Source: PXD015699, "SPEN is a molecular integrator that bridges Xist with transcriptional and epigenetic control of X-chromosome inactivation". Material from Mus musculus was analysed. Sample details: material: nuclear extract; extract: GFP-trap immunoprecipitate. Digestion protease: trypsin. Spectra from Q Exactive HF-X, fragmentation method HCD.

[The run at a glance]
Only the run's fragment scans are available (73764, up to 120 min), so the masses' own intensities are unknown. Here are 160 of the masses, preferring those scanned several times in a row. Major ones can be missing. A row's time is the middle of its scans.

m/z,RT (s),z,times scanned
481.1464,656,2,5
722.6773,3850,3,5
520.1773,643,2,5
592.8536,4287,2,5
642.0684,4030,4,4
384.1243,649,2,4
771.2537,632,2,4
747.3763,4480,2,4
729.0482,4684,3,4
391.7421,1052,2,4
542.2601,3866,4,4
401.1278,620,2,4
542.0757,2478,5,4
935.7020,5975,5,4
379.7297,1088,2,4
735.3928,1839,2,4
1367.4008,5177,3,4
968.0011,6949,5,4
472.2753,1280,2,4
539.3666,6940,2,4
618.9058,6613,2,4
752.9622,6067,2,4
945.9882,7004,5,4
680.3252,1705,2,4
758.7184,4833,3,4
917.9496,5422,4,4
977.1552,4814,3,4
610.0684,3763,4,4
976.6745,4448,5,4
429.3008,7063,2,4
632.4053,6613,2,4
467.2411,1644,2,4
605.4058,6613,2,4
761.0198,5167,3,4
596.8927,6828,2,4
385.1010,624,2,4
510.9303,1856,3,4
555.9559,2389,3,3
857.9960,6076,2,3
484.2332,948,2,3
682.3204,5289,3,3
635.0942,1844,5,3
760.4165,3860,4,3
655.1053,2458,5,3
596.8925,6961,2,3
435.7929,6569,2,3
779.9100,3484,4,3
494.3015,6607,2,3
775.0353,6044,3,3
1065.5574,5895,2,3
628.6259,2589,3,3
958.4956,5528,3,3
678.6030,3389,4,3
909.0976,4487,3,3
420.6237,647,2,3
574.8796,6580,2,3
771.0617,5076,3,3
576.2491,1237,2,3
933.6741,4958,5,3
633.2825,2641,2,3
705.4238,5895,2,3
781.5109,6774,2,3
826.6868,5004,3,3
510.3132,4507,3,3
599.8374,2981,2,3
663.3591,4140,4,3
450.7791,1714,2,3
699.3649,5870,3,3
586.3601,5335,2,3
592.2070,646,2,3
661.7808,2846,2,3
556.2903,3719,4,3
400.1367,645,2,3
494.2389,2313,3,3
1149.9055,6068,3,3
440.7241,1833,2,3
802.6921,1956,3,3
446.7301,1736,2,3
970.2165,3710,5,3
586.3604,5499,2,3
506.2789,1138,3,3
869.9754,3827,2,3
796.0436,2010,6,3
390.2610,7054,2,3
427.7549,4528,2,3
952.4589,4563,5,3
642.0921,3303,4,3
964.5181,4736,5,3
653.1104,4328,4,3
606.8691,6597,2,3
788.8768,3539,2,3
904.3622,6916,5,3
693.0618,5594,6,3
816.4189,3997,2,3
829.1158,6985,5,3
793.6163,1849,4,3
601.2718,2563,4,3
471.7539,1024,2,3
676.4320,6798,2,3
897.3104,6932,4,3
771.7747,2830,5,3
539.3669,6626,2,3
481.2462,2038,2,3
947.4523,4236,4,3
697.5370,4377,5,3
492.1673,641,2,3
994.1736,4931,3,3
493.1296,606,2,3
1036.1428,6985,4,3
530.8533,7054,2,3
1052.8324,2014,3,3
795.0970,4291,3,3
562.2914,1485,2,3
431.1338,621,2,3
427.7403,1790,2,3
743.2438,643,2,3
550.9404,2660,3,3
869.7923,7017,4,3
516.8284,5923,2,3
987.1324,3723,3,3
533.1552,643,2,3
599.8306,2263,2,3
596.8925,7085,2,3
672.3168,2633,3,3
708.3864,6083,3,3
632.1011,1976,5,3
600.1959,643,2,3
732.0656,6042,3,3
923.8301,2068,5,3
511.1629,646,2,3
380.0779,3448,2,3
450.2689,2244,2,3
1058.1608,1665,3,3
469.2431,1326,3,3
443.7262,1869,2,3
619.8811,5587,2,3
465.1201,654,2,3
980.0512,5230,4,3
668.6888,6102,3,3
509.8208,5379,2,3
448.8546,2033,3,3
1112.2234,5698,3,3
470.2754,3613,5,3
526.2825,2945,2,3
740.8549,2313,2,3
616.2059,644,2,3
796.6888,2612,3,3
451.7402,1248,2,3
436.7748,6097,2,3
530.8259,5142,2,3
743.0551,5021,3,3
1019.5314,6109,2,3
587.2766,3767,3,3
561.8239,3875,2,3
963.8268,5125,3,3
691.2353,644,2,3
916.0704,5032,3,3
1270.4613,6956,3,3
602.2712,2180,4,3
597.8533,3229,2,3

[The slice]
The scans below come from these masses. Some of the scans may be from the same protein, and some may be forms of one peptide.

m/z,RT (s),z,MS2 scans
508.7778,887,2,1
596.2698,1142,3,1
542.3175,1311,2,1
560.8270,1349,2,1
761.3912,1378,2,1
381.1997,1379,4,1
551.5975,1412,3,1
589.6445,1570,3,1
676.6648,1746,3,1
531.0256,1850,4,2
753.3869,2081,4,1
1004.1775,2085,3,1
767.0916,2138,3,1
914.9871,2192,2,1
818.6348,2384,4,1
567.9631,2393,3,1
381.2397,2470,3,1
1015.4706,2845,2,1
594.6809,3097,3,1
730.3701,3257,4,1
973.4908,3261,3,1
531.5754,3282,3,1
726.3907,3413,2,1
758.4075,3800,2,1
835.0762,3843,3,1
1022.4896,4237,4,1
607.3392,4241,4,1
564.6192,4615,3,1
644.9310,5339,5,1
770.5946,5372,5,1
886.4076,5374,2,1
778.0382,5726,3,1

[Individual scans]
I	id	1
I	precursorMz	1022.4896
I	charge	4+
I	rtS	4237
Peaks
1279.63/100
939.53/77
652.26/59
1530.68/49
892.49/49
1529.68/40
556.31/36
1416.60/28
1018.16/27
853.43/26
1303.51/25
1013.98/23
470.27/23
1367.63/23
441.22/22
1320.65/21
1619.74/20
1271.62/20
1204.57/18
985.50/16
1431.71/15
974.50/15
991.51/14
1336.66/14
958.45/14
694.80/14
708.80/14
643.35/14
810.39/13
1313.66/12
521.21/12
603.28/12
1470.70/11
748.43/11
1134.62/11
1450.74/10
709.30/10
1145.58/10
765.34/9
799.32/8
ID: TRGGS[+79.9663]PYNQFDIIPGDTLGGHTGPAGDSWLPAKSPPTNK
How sure: 55%
Ions assigned: 1279.63 is y26²⁺ | 939.53 is y9 | 652.26 is b11²⁺ | 1530.68 is b13 M+1 | 1529.68 is b13 | 556.31 is y5 | 1416.60 is b12 | 853.43 is y26³⁺ | 1303.51 is b11 | 470.27 is y9²⁺ | 441.22 is b5-H3PO4 | 1431.71 is b13-H3PO4 | 708.80 is b12²⁺ | 643.35 is y6 | 521.21 is b9²⁺ | 603.28 is b11-H3PO4²⁺ | 765.34 is b13²⁺ | 799.32 is b7

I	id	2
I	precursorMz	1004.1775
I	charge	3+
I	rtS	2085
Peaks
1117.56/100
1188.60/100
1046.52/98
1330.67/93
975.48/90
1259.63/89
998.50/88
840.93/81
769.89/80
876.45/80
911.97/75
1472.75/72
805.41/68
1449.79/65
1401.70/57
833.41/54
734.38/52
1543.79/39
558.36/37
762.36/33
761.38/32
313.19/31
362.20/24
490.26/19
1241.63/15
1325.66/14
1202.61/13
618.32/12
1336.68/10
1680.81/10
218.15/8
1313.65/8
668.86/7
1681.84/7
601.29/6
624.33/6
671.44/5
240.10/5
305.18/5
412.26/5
ID: QQAYRDKLAQQHAAAAAAAAAATNQQGSAK
How sure: 99%
Ions assigned: 1117.56 is y12 | 1188.60 is y13 | 1046.52 is y11 | 1330.67 is b11 | 975.48 is y10 | 1259.63 is y14 | 998.50 is precursor-NH3³⁺ | 840.93 is b15²⁺ | 769.89 is b13²⁺ | 876.45 is b16²⁺ | 911.97 is b17²⁺ | 1472.75 is y17 | 805.41 is b14²⁺ | 1401.70 is y16 | 833.41 is y8 | 734.38 is b12²⁺ | 1543.79 is y18 | 762.36 is b6 | 761.38 is b13-NH3²⁺ | 313.19 is LAQ internal | 362.20 is y4 | 490.26 is y5 | 618.32 is y6 | 218.15 is y2 | 601.29 is y6-NH3 | 240.10 is b2-NH3 | 305.18 is y3

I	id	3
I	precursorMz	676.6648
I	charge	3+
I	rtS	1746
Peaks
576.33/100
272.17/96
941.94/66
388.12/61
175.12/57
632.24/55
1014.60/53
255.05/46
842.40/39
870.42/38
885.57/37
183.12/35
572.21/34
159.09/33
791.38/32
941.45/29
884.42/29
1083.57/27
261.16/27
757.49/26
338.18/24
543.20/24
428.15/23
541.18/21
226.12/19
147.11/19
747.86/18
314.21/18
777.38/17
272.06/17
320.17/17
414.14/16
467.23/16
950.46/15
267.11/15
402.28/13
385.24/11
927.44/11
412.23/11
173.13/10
ID: RSPAWNETGRQPNSWNK
How sure: 90%
Ions assigned: 159.09 is imm. W | 791.38 is b14²⁺ | 941.45 is b16²⁺ | 884.42 is b15²⁺ | 261.16 is y2 | 147.11 is y1 | 747.86 is b13²⁺ | 927.44 is y16-H2O²⁺ | 412.23 is b4
Probably co-isolated: LSHEQLLEVKR/2 at m/z 676.39, with 175.12 is y1 | 338.18 is b3 | 402.28 is y3 | 757.49 is y6 | 1014.60 is y8

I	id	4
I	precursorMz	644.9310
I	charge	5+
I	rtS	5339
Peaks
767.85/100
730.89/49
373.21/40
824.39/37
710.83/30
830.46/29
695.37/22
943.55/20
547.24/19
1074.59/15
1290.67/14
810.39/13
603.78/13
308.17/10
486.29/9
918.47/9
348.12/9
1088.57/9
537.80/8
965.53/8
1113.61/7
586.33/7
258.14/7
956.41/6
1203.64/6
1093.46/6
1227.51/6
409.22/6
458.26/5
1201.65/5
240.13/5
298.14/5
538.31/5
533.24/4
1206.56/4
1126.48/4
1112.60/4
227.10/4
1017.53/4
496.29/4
ID: IGHTGMETEHIVDNILAVSEMLSEKLPEK
How sure: 99%
Ions assigned: 767.85 is b14²⁺ | 730.89 is y13²⁺ | 373.21 is y3 | 824.39 is b15²⁺ | 710.83 is b13²⁺ | 830.46 is y7 | 695.37 is y12²⁺ | 943.55 is y8 | 547.24 is b10²⁺ | 1074.59 is y9 | 1290.67 is y11 | 603.78 is b11²⁺ | 308.17 is b3 | 486.29 is y4 | 348.12 is SEM internal | 537.80 is y9²⁺ | 258.14 is y2-H2O | 956.41 is b9 | 1203.64 is y10 | 409.22 is b4 | 458.26 is LSEK internal | 1206.56 is b11 | 227.10 is PE internal

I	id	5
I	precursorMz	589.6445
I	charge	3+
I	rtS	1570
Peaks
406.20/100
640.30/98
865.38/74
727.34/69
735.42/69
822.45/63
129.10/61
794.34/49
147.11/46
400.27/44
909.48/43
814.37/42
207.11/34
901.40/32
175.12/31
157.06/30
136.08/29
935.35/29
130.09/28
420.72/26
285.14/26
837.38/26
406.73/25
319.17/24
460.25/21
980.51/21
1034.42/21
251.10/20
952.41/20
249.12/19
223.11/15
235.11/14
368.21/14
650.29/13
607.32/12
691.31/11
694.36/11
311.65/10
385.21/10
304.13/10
ID: EFRKPEASSFSTPRK
How sure: 90%
Ions assigned: 735.42 is y6 | 822.45 is y7 | 129.10 is y1-H2O | 147.11 is y1 | 400.27 is y3 | 909.48 is y8 | 130.09 is y1-NH3 | 420.72 is b7-H2O²⁺ | 980.51 is y9 | 249.12 is a2 | 368.21 is y6²⁺

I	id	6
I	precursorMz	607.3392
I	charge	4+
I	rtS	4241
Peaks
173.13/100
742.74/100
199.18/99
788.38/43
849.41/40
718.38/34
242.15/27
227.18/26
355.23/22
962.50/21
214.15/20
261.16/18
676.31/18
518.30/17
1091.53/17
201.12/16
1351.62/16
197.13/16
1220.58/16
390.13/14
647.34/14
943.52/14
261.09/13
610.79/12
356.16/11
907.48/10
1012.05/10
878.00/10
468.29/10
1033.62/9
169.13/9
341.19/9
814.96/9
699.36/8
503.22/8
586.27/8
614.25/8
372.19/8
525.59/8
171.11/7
ID: TVGVIVRLERETFQVLNMHGK
How sure: 90%
Ions assigned: 173.13 is a2 | 742.74 is y19³⁺ | 201.12 is b2 | 341.19 is y3 | 814.96 is b14²⁺ | 699.36 is y6 | 586.27 is y5
Probably co-isolated: LIQLMEEIMAEKENK/3 at m/z 606.98, with 227.18 is b2 | 261.16 is y2 | 355.23 is b3 | 518.30 is y4 | 647.34 is y5 | 718.38 is y6 | 849.41 is y7 | 962.50 is y8 | 1091.53 is y9 | 1220.58 is y10 | 1351.62 is y11

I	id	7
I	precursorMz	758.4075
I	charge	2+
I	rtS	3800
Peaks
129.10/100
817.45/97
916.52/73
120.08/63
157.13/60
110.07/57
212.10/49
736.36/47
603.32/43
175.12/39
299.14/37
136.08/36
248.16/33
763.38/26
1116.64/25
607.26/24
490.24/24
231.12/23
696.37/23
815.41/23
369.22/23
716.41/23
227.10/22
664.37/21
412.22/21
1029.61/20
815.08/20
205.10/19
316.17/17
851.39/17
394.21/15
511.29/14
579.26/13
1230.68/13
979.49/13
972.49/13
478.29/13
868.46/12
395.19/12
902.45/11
ID: TSPNSLVTILNNSR
How sure: 99%
Ions assigned: 817.45 is y7 | 916.52 is y8 | 603.32 is y5 | 175.12 is y1 | 299.14 is SPN internal | 1116.64 is y10 | 490.24 is y4 | 716.41 is y6 | 664.37 is y12²⁺ | 412.22 is PNSL internal | 1029.61 is y9 | 511.29 is PNSLV internal | 1230.68 is y11

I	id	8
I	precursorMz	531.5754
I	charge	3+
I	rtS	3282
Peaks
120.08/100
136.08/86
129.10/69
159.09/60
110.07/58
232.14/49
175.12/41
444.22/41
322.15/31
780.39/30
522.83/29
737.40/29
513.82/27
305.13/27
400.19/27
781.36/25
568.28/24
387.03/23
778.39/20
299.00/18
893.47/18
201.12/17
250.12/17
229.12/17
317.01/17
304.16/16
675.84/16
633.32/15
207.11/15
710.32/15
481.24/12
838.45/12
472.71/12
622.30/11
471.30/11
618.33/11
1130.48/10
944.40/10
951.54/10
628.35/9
ID: WYLDAYAEHPDGR
How sure: 99%
Ions assigned: 136.08 is imm. Y | 159.09 is imm. W | 110.07 is imm. H | 232.14 is y2 | 175.12 is y1 | 444.22 is y4 | 322.15 is a2 | 781.36 is y7 | 201.12 is LD-CO internal | 229.12 is LD internal | 710.32 is y6 | 472.71 is y8²⁺ | 622.30 is y11²⁺ | 1130.48 is y10
Probably co-isolated: RDQPAFTPSGILTPHALGSR/4 at m/z 531.04, with 400.19 is b3 | 568.28 is b5 | 737.40 is y7 | 838.45 is y8 | 951.54 is y9

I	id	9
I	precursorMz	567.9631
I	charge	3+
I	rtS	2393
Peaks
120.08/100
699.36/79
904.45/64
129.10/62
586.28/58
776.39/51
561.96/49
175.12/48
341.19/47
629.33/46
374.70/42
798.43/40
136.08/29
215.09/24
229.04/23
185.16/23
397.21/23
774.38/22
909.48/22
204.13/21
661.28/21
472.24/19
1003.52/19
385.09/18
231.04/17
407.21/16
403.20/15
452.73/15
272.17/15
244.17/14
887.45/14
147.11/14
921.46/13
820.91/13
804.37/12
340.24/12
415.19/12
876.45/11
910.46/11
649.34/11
Compared with scan 6, the neutral mass is about 724.46 Da lighter. Recurring here: scan 6's y3, y5 and y6. Shifted by that mass, divided by the ion's charge: scan 6's b14²⁺ to 452.73 (b7²⁺ here).
ID: LERETFQVLNMHGK
How sure: 99%
Ions assigned: 120.08 is imm. F | 699.36 is y6 | 904.45 is b7 | 129.10 is y1-H2O | 586.28 is y5 | 776.39 is b6 | 561.96 is precursor-H2O³⁺ | 341.19 is y3 | 629.33 is b5 | 798.43 is y7 | 204.13 is y2 | 472.24 is y4 | 1003.52 is b8 | 452.73 is b7²⁺ | 147.11 is y1 | 415.19 is ERE internal

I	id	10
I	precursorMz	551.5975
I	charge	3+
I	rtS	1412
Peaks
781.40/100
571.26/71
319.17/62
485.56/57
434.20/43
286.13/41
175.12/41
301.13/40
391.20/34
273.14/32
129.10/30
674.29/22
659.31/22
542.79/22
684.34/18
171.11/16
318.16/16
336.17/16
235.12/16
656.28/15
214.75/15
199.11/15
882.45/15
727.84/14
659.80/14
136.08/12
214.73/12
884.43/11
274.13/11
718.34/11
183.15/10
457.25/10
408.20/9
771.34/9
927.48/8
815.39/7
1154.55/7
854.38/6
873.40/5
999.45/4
ID: TPHYGSQTPLHDGSR
How sure: 99%
Ions assigned: 781.40 is y7 | 571.26 is y5 | 319.17 is y3 | 485.56 is y13³⁺ | 434.20 is y4 | 286.13 is y5²⁺ | 175.12 is y1 | 301.13 is HY internal | 391.20 is y7²⁺ | 273.14 is HY-CO internal | 659.31 is y12²⁺ | 684.34 is y6 | 171.11 is a2 | 318.16 is b3-H2O | 336.17 is b3 | 235.12 is PH internal | 199.11 is b2 | 882.45 is y8 | 727.84 is y13²⁺ | 136.08 is imm. Y | 771.34 is b7 | 1154.55 is y11 | 854.38 is b8-H2O

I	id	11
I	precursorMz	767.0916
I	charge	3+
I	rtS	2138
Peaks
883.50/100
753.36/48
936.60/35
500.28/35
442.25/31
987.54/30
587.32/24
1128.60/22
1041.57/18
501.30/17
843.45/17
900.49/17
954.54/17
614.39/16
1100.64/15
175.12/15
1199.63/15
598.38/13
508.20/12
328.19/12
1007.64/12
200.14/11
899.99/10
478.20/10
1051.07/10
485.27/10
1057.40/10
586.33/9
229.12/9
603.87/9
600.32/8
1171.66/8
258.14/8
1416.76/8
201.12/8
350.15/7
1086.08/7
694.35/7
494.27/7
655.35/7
ID: KATSLLTQSGLASSAPAKSPGAQK
How sure: 99%
Ions assigned: 883.50 is y9 | 500.28 is y5 | 442.25 is y9²⁺ | 987.54 is b10 | 587.32 is y6 | 1128.60 is y12 | 1041.57 is y11 | 501.30 is b5 | 843.45 is y18²⁺ | 900.49 is b19²⁺ | 954.54 is y10 | 614.39 is b6 | 1100.64 is b11 | 1199.63 is y13 | 200.14 is b2 | 899.99 is y19²⁺ | 485.27 is b10-H2O²⁺ | 586.33 is b12²⁺ | 600.32 is y13²⁺ | 1171.66 is b12 | 258.14 is y2-NH3 | 1416.76 is b15 | 201.12 is SL internal | 1086.08 is y23²⁺ | 494.27 is b10²⁺

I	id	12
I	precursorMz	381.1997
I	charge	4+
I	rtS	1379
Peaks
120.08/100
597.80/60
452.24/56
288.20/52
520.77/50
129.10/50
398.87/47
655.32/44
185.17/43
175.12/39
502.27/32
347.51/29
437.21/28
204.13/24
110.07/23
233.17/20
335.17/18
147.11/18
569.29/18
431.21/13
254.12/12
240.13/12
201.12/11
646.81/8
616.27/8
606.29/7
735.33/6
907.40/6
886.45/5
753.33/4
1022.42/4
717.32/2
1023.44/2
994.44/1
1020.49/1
ID: VIDGPHSGREGEIR
How sure: 99%
Ions assigned: 597.80 is y11²⁺ | 452.24 is y8²⁺ | 288.20 is y2 | 520.77 is y9²⁺ | 398.87 is y11³⁺ | 655.32 is y12²⁺ | 185.17 is a2 | 175.12 is y1 | 347.51 is y9³⁺ | 437.21 is y12³⁺ | 110.07 is imm. H | 569.29 is y10²⁺ | 646.81 is y12-NH3²⁺ | 886.45 is y8-NH3

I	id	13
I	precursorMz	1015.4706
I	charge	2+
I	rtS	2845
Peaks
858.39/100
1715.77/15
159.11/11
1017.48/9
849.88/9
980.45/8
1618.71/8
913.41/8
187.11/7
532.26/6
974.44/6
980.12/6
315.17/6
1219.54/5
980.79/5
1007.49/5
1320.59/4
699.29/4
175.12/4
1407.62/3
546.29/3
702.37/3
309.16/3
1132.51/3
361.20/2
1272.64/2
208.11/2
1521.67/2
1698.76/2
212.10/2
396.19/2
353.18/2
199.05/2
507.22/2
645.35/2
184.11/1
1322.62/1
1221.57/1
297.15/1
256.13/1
ID: SVQPPNSTSDSNNGLGNWR
How sure: 99%
Ions assigned: 858.39 is y16²⁺ | 1715.77 is y16 | 159.11 is a2 | 1017.48 is y9 | 849.88 is y16-NH3²⁺ | 1618.71 is y15 | 187.11 is b2 | 532.26 is y4 | 315.17 is b3 | 1219.54 is y11 | 1320.59 is y12 | 175.12 is y1 | 1407.62 is y13 | 702.37 is y6 | 309.16 is PPN internal | 1132.51 is y10 | 361.20 is y2 | 1521.67 is y14 | 212.10 is PN internal | 396.19 is PPNS internal | 645.35 is y5 | 184.11 is PN-CO internal | 297.15 is b3-H2O

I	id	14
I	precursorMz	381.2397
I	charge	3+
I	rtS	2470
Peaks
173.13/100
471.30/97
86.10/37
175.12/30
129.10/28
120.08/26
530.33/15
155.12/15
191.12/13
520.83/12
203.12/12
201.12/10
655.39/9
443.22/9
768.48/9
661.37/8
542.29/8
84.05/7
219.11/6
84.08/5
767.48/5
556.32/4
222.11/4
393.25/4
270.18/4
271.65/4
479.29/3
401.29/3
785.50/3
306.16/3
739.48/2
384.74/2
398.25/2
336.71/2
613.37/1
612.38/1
ID: TVGVIVRLER
How sure: 99%
Ions assigned: 173.13 is a2 | 471.30 is y8²⁺ | 86.10 is imm. L/I | 175.12 is y1 | 520.83 is y9²⁺ | 201.12 is b2 | 655.39 is y5-NH3 | 768.48 is y6-NH3 | 84.05 is imm. E-H2O | 556.32 is y4-NH3 | 393.25 is y6²⁺ | 270.18 is GVI internal | 785.50 is y6 | 384.74 is y6-NH3²⁺ | 336.71 is y5²⁺

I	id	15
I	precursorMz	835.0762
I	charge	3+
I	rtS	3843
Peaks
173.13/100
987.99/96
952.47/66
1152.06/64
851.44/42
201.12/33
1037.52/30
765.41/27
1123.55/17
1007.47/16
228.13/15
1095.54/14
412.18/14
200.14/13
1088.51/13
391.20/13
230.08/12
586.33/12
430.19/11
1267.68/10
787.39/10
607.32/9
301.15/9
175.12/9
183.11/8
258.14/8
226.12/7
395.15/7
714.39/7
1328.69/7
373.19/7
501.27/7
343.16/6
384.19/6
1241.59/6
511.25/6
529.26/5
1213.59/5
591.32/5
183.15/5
ID: SLGGDVASDGDFLIFEGNRYSRK
How sure: 90%
Ions assigned: 173.13 is a2 | 987.99 is y17²⁺ | 952.47 is y16²⁺ | 1152.06 is y21²⁺ | 851.44 is y14²⁺ | 201.12 is b2 | 1037.52 is y18²⁺ | 765.41 is y12²⁺ | 1123.55 is y20²⁺ | 228.13 is LGG internal | 412.18 is b5-H2O | 230.08 is GGD internal | 430.19 is b5 | 183.11 is b2-H2O | 258.14 is b3 | 343.16 is LGGD internal | 511.25 is b6-H2O | 529.26 is b6

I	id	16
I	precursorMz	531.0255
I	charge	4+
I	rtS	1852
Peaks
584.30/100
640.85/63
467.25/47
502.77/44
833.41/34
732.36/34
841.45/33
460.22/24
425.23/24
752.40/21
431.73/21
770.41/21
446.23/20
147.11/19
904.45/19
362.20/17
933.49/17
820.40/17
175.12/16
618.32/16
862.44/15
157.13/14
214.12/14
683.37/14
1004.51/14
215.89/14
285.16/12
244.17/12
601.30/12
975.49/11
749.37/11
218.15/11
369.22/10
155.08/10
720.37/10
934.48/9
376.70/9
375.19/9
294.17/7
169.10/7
Compared with scan 2, the neutral mass is about 889.44 Da lighter. Shared peaks include that scan's y2, y4, y6, y8 and y10. Moved by the same mass, divided by the ion's charge: scan 2's b16²⁺ to 431.73 (b9²⁺ here), b17²⁺ to 467.25 (b10²⁺ here).
ID: LAQQHAAAAAAAAAATNQQGSAK
How sure: 99%
Ions assigned: 467.25 is b10²⁺ | 502.77 is b11²⁺ | 833.41 is y8 | 732.36 is y7 | 431.73 is b9²⁺ | 147.11 is y1 | 904.45 is y9 | 362.20 is y4 | 933.49 is b10 | 618.32 is y6 | 862.44 is b9 | 157.13 is a2 | 214.12 is AAA internal | 1004.51 is b11 | 285.16 is AAAA internal | 601.30 is y6-NH3 | 975.49 is y10 | 218.15 is y2 | 720.37 is b7

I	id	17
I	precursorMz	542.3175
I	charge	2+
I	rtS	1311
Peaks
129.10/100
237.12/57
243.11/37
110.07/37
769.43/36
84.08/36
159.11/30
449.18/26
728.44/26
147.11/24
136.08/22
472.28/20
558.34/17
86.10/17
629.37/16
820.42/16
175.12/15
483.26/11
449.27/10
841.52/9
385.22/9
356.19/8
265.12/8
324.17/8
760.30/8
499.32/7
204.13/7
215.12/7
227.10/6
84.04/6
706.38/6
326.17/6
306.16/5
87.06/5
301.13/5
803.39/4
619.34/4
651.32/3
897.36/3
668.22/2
ID: NGAIVAPGKTR
How sure: 99%
Ions assigned: 243.11 is b3 | 84.08 is imm. K-NH3 | 728.44 is y7 | 558.34 is y5 | 86.10 is imm. L/I | 629.37 is y6 | 175.12 is y1 | 841.52 is y8 | 356.19 is b4 | 215.12 is a3 | 87.06 is a1

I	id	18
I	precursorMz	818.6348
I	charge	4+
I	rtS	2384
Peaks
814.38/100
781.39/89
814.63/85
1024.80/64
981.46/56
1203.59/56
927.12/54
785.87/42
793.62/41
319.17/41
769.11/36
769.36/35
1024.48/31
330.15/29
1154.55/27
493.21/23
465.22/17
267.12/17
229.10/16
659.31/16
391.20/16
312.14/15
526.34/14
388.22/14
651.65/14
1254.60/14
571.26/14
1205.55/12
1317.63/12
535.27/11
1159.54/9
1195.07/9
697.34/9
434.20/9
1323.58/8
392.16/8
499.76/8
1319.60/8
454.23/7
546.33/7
Compared with scan 10, the neutral mass is about 1618.74 Da heavier. Shared peaks include scan 10's y3, y4, y5, y7, y7²⁺, y11 and y12²⁺.
ID: TPMYGSQTPLQDGSRTPHYGSQTPLHDGSR
How sure: 90%
Ions assigned: 814.38 is precursor-NH3⁴⁺ | 781.39 is y7 | 814.63 is precursor-NH3⁴⁺ M+1 | 981.46 is y27³⁺ | 1203.59 is y22²⁺ | 927.12 is y26³⁺ | 319.17 is y3 | 769.11 is y28⁴⁺ | 769.36 is y28⁴⁺ M+1 | 330.15 is b3 | 1154.55 is y11 | 493.21 is b4 | 465.22 is a4 | 229.10 is PM internal | 659.31 is y12²⁺ | 391.20 is y7²⁺ | 312.14 is b3-H2O | 651.65 is y18³⁺ | 571.26 is y5 | 1317.63 is y12 | 1195.07 is y22-NH3²⁺ | 434.20 is y4 | 392.16 is PMY internal | 1319.60 is b12 | 454.23 is PLQD internal

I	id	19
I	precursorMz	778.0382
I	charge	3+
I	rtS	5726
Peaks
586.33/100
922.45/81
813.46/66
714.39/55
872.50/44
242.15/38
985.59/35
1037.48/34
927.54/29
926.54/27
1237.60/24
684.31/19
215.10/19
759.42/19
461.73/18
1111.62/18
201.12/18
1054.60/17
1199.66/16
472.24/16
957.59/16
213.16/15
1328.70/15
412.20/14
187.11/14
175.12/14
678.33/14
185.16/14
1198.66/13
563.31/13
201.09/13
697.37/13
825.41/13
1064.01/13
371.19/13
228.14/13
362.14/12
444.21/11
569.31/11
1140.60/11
ID: LQETPDPWQSLDPFDSLESK
How sure: 99%
Ions assigned: 922.45 is y8 | 242.15 is b2 | 1037.48 is y9 | 1237.60 is y11 | 684.31 is b6 | 461.73 is y8²⁺ | 472.24 is b4 | 412.20 is PWQ internal | 678.33 is y6 | 563.31 is y5 | 825.41 is y7 | 371.19 is b3

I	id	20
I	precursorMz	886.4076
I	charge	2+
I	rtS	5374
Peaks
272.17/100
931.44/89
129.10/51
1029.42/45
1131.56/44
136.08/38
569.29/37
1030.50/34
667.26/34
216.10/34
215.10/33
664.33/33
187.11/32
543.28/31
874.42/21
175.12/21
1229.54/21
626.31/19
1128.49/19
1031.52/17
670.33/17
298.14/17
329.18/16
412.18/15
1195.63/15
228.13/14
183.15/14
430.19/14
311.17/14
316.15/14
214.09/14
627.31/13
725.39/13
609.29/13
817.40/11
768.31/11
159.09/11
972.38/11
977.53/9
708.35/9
ID: DVTNLTVGGFTPMS[+79.9663]PR
How sure: 98%
Ions assigned: 272.17 is y2 | 931.44 is y9-H3PO4 | 1029.42 is y9 | 1131.56 is y11-H3PO4 | 569.29 is y5-H3PO4 | 667.26 is y5 | 216.10 is TN internal | 215.10 is b2 | 187.11 is a2 | 543.28 is b5 | 874.42 is y8-H3PO4 | 175.12 is y1 | 1229.54 is y11 | 626.31 is b6-H2O | 1128.49 is y10 | 670.33 is y6-H3PO4 | 298.14 is b3-H2O | 329.18 is TNL internal | 412.18 is b4-H2O | 228.13 is NL internal | 311.17 is TNL-H2O internal | 316.15 is b3 | 725.39 is b7-H2O | 817.40 is y7-H3PO4 | 768.31 is y6

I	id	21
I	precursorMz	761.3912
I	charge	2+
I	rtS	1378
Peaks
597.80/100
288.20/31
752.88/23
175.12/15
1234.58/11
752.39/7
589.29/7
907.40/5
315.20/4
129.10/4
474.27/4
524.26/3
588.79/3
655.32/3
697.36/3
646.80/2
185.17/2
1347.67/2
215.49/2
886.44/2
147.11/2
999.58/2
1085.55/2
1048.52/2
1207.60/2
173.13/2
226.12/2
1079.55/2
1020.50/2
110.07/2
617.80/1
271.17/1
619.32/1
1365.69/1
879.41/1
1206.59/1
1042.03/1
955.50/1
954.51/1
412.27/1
The same neutral mass as scan 12, in a different charge state and at about the same time. Recurring here: that scan's y1, y2, y11²⁺ and y12²⁺.
ID: VIDGPHSGREGEIR
How sure: 90%
Ions assigned: 597.80 is y11²⁺ | 288.20 is y2 | 752.88 is precursor-NH3²⁺ | 175.12 is y1 | 1234.58 is b12 | 752.39 is precursor-H2O²⁺ | 589.29 is y11-NH3²⁺ | 474.27 is y4 | 588.79 is y11-H2O²⁺ | 655.32 is y12²⁺ | 646.80 is y12-NH3²⁺ | 185.17 is a2 | 1347.67 is b13 | 886.44 is y8-NH3 | 1048.52 is b10 | 1207.60 is a12 M+1 | 110.07 is imm. H | 617.80 is b12²⁺ | 271.17 is y2-NH3 | 619.32 is b6 | 1206.59 is a12

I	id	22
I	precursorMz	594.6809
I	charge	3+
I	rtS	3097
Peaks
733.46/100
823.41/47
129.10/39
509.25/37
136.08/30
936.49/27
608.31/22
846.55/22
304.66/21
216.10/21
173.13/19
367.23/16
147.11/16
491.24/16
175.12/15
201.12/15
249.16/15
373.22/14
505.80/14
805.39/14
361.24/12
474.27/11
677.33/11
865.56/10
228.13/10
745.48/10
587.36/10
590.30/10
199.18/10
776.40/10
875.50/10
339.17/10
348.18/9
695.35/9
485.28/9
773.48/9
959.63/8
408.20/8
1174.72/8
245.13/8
ID: HGVNTVSQIIPFKTLK
How sure: 99%
Ions assigned: 733.46 is y6 | 823.41 is b8 | 129.10 is y1-H2O | 509.25 is b5 | 936.49 is b9 | 608.31 is b6 | 846.55 is y7 | 304.66 is b6²⁺ | 216.10 is NT internal | 173.13 is TV-CO internal | 367.23 is y6²⁺ | 147.11 is y1 | 491.24 is b5-H2O | 201.12 is TV internal | 373.22 is PFK internal | 805.39 is b8-H2O | 361.24 is y3 | 474.27 is PFKT internal | 677.33 is b7-H2O | 587.36 is PFKTL internal | 590.30 is b6-H2O | 339.17 is b7-H2O²⁺ | 348.18 is b7²⁺ | 695.35 is b7 | 959.63 is y8 | 408.20 is b4 | 1174.72 is y10 | 245.13 is PF internal

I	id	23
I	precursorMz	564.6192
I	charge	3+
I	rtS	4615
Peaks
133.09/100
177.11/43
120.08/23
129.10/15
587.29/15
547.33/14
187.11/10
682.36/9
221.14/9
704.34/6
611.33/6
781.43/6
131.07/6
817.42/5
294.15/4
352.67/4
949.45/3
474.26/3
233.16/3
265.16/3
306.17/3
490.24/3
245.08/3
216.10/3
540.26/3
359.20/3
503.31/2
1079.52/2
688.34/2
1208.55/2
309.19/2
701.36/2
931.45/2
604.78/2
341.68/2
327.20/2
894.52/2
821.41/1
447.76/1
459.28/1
Compared with scan 20, the neutral mass is about 79.96 Da lighter. Moved by the same mass: that scan's y5 to 587.29, y6 to 688.34, y9 to 949.45.
ID: DVTNLTVGGFTPMSPR
How sure: 90%
Ions assigned: 120.08 is imm. F | 587.29 is y5 | 187.11 is a2 | 294.15 is y5²⁺ | 949.45 is y9 | 490.24 is y4 | 359.20 is y3 | 688.34 is y6 | 931.45 is y9-H2O

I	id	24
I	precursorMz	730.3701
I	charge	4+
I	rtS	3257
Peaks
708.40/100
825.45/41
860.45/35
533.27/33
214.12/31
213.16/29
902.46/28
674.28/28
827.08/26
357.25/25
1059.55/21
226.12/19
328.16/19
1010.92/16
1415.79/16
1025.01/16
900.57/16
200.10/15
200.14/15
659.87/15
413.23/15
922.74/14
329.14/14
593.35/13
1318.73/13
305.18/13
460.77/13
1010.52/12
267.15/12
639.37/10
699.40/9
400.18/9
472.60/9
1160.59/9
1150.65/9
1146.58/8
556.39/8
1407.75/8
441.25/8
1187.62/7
ID: NVNLWDKNSQGGPAPREPNLPTPMTGK
How sure: 90%
Ions assigned: 860.45 is y17²⁺ | 533.27 is y5 | 214.12 is b2 | 902.46 is y25³⁺ | 226.12 is GPA internal | 328.16 is b3 | 1025.01 is y20²⁺ | 305.18 is y3 | 1146.58 is y22²⁺ | 441.25 is b4

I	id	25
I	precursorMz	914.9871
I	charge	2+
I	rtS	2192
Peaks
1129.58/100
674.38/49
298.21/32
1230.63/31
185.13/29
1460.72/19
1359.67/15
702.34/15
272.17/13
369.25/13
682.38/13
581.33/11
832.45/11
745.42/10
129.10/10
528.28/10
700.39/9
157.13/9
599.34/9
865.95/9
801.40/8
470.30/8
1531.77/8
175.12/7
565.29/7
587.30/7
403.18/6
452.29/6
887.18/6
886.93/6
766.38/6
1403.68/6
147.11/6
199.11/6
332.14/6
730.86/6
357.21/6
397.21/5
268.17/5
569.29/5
ID: ALLATETPEASAPGTSGKK
How sure: 99%
Ions assigned: 1129.58 is y12 | 674.38 is y7 | 298.21 is b3 | 1230.63 is y13 | 185.13 is b2 | 1460.72 is y15 | 1359.67 is y14 | 369.25 is b4 | 682.38 is b7-H2O | 581.33 is b6-H2O | 832.45 is y9 | 745.42 is y8 | 129.10 is y1-H2O | 528.28 is PGTSGK internal | 700.39 is b7 | 157.13 is a2 | 599.34 is b6 | 470.30 is b5 | 1531.77 is y16 | 565.29 is y12²⁺ | 403.18 is ATET internal | 452.29 is b5-H2O | 766.38 is y16²⁺ | 147.11 is y1 | 199.11 is TP internal | 332.14 is TET internal | 730.86 is y15²⁺

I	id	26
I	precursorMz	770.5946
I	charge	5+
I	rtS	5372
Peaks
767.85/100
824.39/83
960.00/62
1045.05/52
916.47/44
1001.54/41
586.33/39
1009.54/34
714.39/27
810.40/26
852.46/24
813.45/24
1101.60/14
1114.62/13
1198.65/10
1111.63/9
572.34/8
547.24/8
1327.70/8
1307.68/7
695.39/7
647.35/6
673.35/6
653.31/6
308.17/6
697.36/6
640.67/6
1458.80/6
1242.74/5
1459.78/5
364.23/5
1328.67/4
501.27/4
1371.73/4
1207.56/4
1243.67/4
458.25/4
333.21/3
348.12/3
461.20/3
Against scan 4, the neutral mass is about 628.32 Da heavier. The peaks in common include scan 4's b3, b10²⁺, b14²⁺ and b15²⁺. Shifted by that mass, divided by the ion's charge: that scan's y3 to 1001.54 (y8 here), y4 to 1114.62 (y9 here), y7 to 1458.80 (y12 here), y12²⁺ to 1009.54 (y17²⁺ here), y13²⁺ to 1045.05 (y18²⁺ here).
ID: IGHTGMETEHIVDNILAVSEMLSEKLPEKWQSVK
How sure: 90%
Ions assigned: 767.85 is b14²⁺ | 824.39 is b15²⁺ | 960.00 is y16²⁺ | 1045.05 is y18²⁺ | 916.47 is b17²⁺ | 1001.54 is y8 | 1009.54 is y17²⁺ | 1101.60 is y19²⁺ | 1114.62 is y9 | 547.24 is b10²⁺ | 647.35 is y5 | 653.31 is b12²⁺ | 308.17 is b3 | 1458.80 is y12 | 1242.74 is y10 | 333.21 is y3 | 348.12 is SEM internal

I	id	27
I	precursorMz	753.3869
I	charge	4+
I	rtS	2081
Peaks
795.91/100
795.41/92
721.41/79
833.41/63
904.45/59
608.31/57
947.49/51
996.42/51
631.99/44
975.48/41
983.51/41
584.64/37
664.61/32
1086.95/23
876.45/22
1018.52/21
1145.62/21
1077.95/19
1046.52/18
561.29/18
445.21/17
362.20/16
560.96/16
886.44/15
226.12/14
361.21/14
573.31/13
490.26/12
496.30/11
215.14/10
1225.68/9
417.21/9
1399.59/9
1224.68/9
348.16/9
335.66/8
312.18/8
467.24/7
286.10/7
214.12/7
The same neutral mass as scan 2, in a different charge state and at about the same time. Recurring here: that scan's b16²⁺, y4, y5, y8, y10 and y11.
ID: QQAYRDKLAQQHAAAAAAAAAATNQQGSAK
How sure: 90%
Ions assigned: 833.41 is y8 | 904.45 is y9 | 608.31 is b17³⁺ | 947.49 is b18²⁺ | 631.99 is b18³⁺ | 975.48 is y10 | 584.64 is b16³⁺ | 876.45 is b16²⁺ | 1018.52 is b20²⁺ | 1046.52 is y11 | 561.29 is b15³⁺ M+1 | 362.20 is y4 | 560.96 is b15³⁺ | 886.44 is y9-H2O | 490.26 is y5 | 417.21 is y8²⁺ | 214.12 is AAA internal
Probably co-isolated: SSEPVREDSSGMHHENQTYPPYSPQAQPQAIHR/5 at m/z 752.95, with 312.18 is y2 | 496.30 is y4 | 721.41 is y6 | 1145.62 is y10 | 1399.59 is b13

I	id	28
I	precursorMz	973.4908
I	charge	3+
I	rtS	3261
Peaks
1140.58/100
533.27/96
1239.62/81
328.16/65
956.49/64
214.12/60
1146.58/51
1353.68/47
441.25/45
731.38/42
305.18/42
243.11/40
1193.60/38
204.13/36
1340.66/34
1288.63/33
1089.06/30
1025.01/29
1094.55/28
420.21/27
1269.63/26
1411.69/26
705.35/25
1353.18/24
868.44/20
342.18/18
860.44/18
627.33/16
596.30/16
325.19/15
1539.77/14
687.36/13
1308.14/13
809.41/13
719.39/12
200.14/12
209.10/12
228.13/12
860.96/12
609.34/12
The same neutral mass as scan 24, at another charge and at about the same time. Shared peaks include scan 24's b2, b3, b4, y3, y5, y17²⁺, y20²⁺ and y22²⁺.
ID: NVNLWDKNSQGGPAPREPNLPTPMTGK
How sure: 90%
Ions assigned: 533.27 is y5 | 1239.62 is y23²⁺ | 328.16 is b3 | 214.12 is b2 | 1146.58 is y22²⁺ | 1353.68 is y25²⁺ M+1 | 441.25 is b4 | 731.38 is y7 | 305.18 is y3 | 243.11 is QGG internal | 1193.60 is b22²⁺ | 204.13 is y2 | 1089.06 is y21²⁺ | 1025.01 is y20²⁺ | 1094.55 is b20²⁺ | 1353.18 is y25²⁺ | 860.44 is y17²⁺ | 627.33 is b5 | 325.19 is PNL internal | 719.39 is y13²⁺ | 200.14 is NL-CO internal | 228.13 is NL internal

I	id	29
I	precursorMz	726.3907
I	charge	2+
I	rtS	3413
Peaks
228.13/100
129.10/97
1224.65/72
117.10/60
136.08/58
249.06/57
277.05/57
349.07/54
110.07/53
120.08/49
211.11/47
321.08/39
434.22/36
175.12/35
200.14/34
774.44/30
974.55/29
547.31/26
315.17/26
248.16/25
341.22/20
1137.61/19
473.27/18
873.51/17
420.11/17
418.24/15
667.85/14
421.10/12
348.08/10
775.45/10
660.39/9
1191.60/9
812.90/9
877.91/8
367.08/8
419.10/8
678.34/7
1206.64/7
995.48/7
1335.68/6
ID: VQSYTVNILGETK
How sure: 99%
Ions assigned: 228.13 is b2 | 129.10 is y1-H2O | 1224.65 is y11 | 136.08 is imm. Y | 211.11 is b2-NH3 | 434.22 is y4 | 200.14 is a2 | 774.44 is y7 | 974.55 is y9 | 547.31 is y5 | 315.17 is b3 | 248.16 is y2 | 341.22 is NIL internal | 1137.61 is y10 | 873.51 is y8 | 667.85 is y12-H2O²⁺ | 1206.64 is y11-H2O | 1335.68 is y12-NH3

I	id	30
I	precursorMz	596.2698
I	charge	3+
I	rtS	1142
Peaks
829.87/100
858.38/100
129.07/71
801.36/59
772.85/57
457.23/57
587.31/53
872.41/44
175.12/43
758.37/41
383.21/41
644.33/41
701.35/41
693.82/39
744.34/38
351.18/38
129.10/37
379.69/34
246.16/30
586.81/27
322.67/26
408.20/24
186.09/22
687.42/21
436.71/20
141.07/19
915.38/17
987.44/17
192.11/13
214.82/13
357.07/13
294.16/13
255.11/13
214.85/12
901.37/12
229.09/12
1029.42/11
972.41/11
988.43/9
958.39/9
ID: AGGGGTGRADDGGGGGGFHAR
How sure: 99%
Ions assigned: 829.87 is y19²⁺ | 858.38 is y20²⁺ | 129.07 is b2 | 801.36 is y18²⁺ | 772.85 is y17²⁺ | 587.31 is y5 | 872.41 is y10 | 175.12 is y1 | 758.37 is y8 | 383.21 is y3 | 644.33 is y6 | 701.35 is y7 | 693.82 is y15²⁺ | 744.34 is y16²⁺ | 351.18 is y7²⁺ | 379.69 is y8²⁺ | 246.16 is y2 | 322.67 is y6²⁺ | 408.20 is y9²⁺ | 186.09 is b3 | 436.71 is y10²⁺ | 915.38 is b11 | 987.44 is y11 | 192.11 is y3²⁺ | 294.16 is y5²⁺ | 229.09 is GGGG internal | 972.41 is b12

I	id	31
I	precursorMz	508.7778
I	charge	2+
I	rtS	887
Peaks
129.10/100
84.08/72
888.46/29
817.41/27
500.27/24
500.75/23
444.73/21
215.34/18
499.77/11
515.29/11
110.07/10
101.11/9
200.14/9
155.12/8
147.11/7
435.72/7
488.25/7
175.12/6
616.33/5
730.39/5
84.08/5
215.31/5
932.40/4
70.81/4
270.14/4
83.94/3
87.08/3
ID: KASNTPRDK
How sure: 99%
Ions assigned: 129.10 is y1-H2O | 84.08 is imm. K-NH3 | 888.46 is y8 | 817.41 is y7 | 500.27 is precursor-NH3²⁺ | 444.73 is y8²⁺ | 499.77 is precursor-H2O²⁺ | 515.29 is y4 | 101.11 is a1 | 200.14 is b2 | 147.11 is y1 | 435.72 is b8²⁺ | 616.33 is y5 | 730.39 is y6 | 270.14 is b3-NH3

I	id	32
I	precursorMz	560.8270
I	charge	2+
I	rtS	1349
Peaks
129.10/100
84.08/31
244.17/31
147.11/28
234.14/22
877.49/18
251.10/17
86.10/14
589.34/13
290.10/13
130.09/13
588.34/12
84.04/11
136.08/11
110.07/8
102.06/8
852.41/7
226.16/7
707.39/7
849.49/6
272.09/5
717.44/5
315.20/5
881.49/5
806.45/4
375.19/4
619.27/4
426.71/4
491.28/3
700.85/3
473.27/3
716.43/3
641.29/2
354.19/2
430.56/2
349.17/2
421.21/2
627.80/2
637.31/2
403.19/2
ID: VRPQPEVAPK
How sure: 80%
Ions assigned: 129.10 is y1-H2O | 84.08 is imm. K-NH3 | 244.17 is y2 | 147.11 is y1 | 877.49 is b8 | 130.09 is y1-NH3 | 84.04 is imm. E-H2O | 102.06 is imm. E | 226.16 is y2-H2O | 707.39 is b6 | 849.49 is a8 | 315.20 is y3 | 806.45 is b7 | 354.19 is b6²⁺
Probably co-isolated: SSDIKPGLSSK/2 at m/z 559.81, with 234.14 is y2 | 290.10 is b3 | 403.19 is b4 | 491.28 is y5 | 588.34 is y6 | 716.43 is y7

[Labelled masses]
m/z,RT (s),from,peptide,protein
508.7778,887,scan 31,KASNTPRDK,Rsl1d1
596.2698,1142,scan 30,AGGGGTGRADDGGGGGGFHAR,Pou3f1
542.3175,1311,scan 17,NGAIVAPGKTR,Tnrc6b
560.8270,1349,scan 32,VRPQPEVAPK (uncertain),"Adnp2, if the peptide is right"
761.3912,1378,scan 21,VIDGPHSGREGEIR,Supt5h
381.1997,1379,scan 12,VIDGPHSGREGEIR,Supt5h
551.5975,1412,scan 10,TPHYGSQTPLHDGSR,Supt5h
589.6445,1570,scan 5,EFRKPEASSFSTPRK,Rsl1d1
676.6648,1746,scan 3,RSPAWNETGRQPNSWNK,Tnrc6b
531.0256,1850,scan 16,LAQQHAAAAAAAAAATNQQGSAK,Tbl1xr1
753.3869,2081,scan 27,QQAYRDKLAQQHAAAAAAAAAATNQQGSAK,Tbl1xr1
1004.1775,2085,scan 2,QQAYRDKLAQQHAAAAAAAAAATNQQGSAK,Tbl1xr1
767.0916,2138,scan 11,KATSLLTQSGLASSAPAKSPGAQK,Rsl1d1
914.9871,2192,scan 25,ALLATETPEASAPGTSGKK,Rsl1d1
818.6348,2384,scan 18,TPMYGSQTPLQDGSRTPHYGSQTPLHDGSR,Supt5h
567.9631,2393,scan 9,LERETFQVLNMHGK,Supt5h
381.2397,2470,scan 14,TVGVIVRLER,Supt5h
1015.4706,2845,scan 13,SVQPPNSTSDSNNGLGNWR,Tnrc6b
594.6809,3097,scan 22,HGVNTVSQIIPFKTLK,a variant or close relative of Rsl1d1
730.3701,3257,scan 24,NVNLWDKNSQGGPAPREPNLPTPMTGK,Tnrc6b
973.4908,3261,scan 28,NVNLWDKNSQGGPAPREPNLPTPMTGK,Tnrc6b
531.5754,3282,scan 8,WYLDAYAEHPDGR,Ncaph2
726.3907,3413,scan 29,VQSYTVNILGETK,Adnp2
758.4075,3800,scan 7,TSPNSLVTILNNSR,Gli3
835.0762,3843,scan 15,SLGGDVASDGDFLIFEGNRYSRK,Supt5h
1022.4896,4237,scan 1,TRGGS[+79.9663]PYNQFDIIPGDTLGGHTGPAGDSWLPAKSPPTNK (uncertain),"Tnrc6b, if the peptide is right"
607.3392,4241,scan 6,TVGVIVRLERETFQVLNMHGK,Supt5h
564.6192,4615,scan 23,DVTNLTVGGFTPMSPR,Supt5h
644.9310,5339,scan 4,IGHTGMETEHIVDNILAVSEMLSEKLPEK,Rsl1d1
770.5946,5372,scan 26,IGHTGMETEHIVDNILAVSEMLSEKLPEKWQSVK,Rsl1d1
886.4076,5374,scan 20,DVTNLTVGGFTPMS[+79.9663]PR,Supt5h
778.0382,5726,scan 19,LQETPDPWQSLDPFDSLESK,Ncaph2

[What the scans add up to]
- Scans 2, 16 and 27: 2 peptides of F-box-like/WD repeat-containing protein TBL1XR1 (Tbl1xr1, Q8BHJ5). These scans cover residues 96-125 of its 514 residues.
- Scans 3, 13, 17, 24 and 28: 4 peptides of Trinucleotide repeat-containing gene 6B protein (Tnrc6b, Q8BKI2). These scans cover residues 304-322, 839-855, 940-966 and 1396-1406 of its 1810 residues. Scan 1 may belong here too.
- Scans 4, 5, 11, 22, 25, 26 and 31: 7 peptides of Ribosomal L1 domain-containing protein 1 (Rsl1d1, Q8BVY0) or of its close relatives.
- Scans 6, 9, 10, 12, 14, 15, 18, 20, 21 and 23: 8 peptides of Transcription elongation factor SPT5 (Supt5h, O55201). These scans cover residues 345-367, 544-564, 600-613, 651-666 and 778-807 of its 1082 residues.
- Scans 8 and 19: 2 peptides of Condensin-2 complex subunit H2 (Ncaph2, Q8BSP2). These scans cover residues 302-321 and 357-369 of its 607 residues.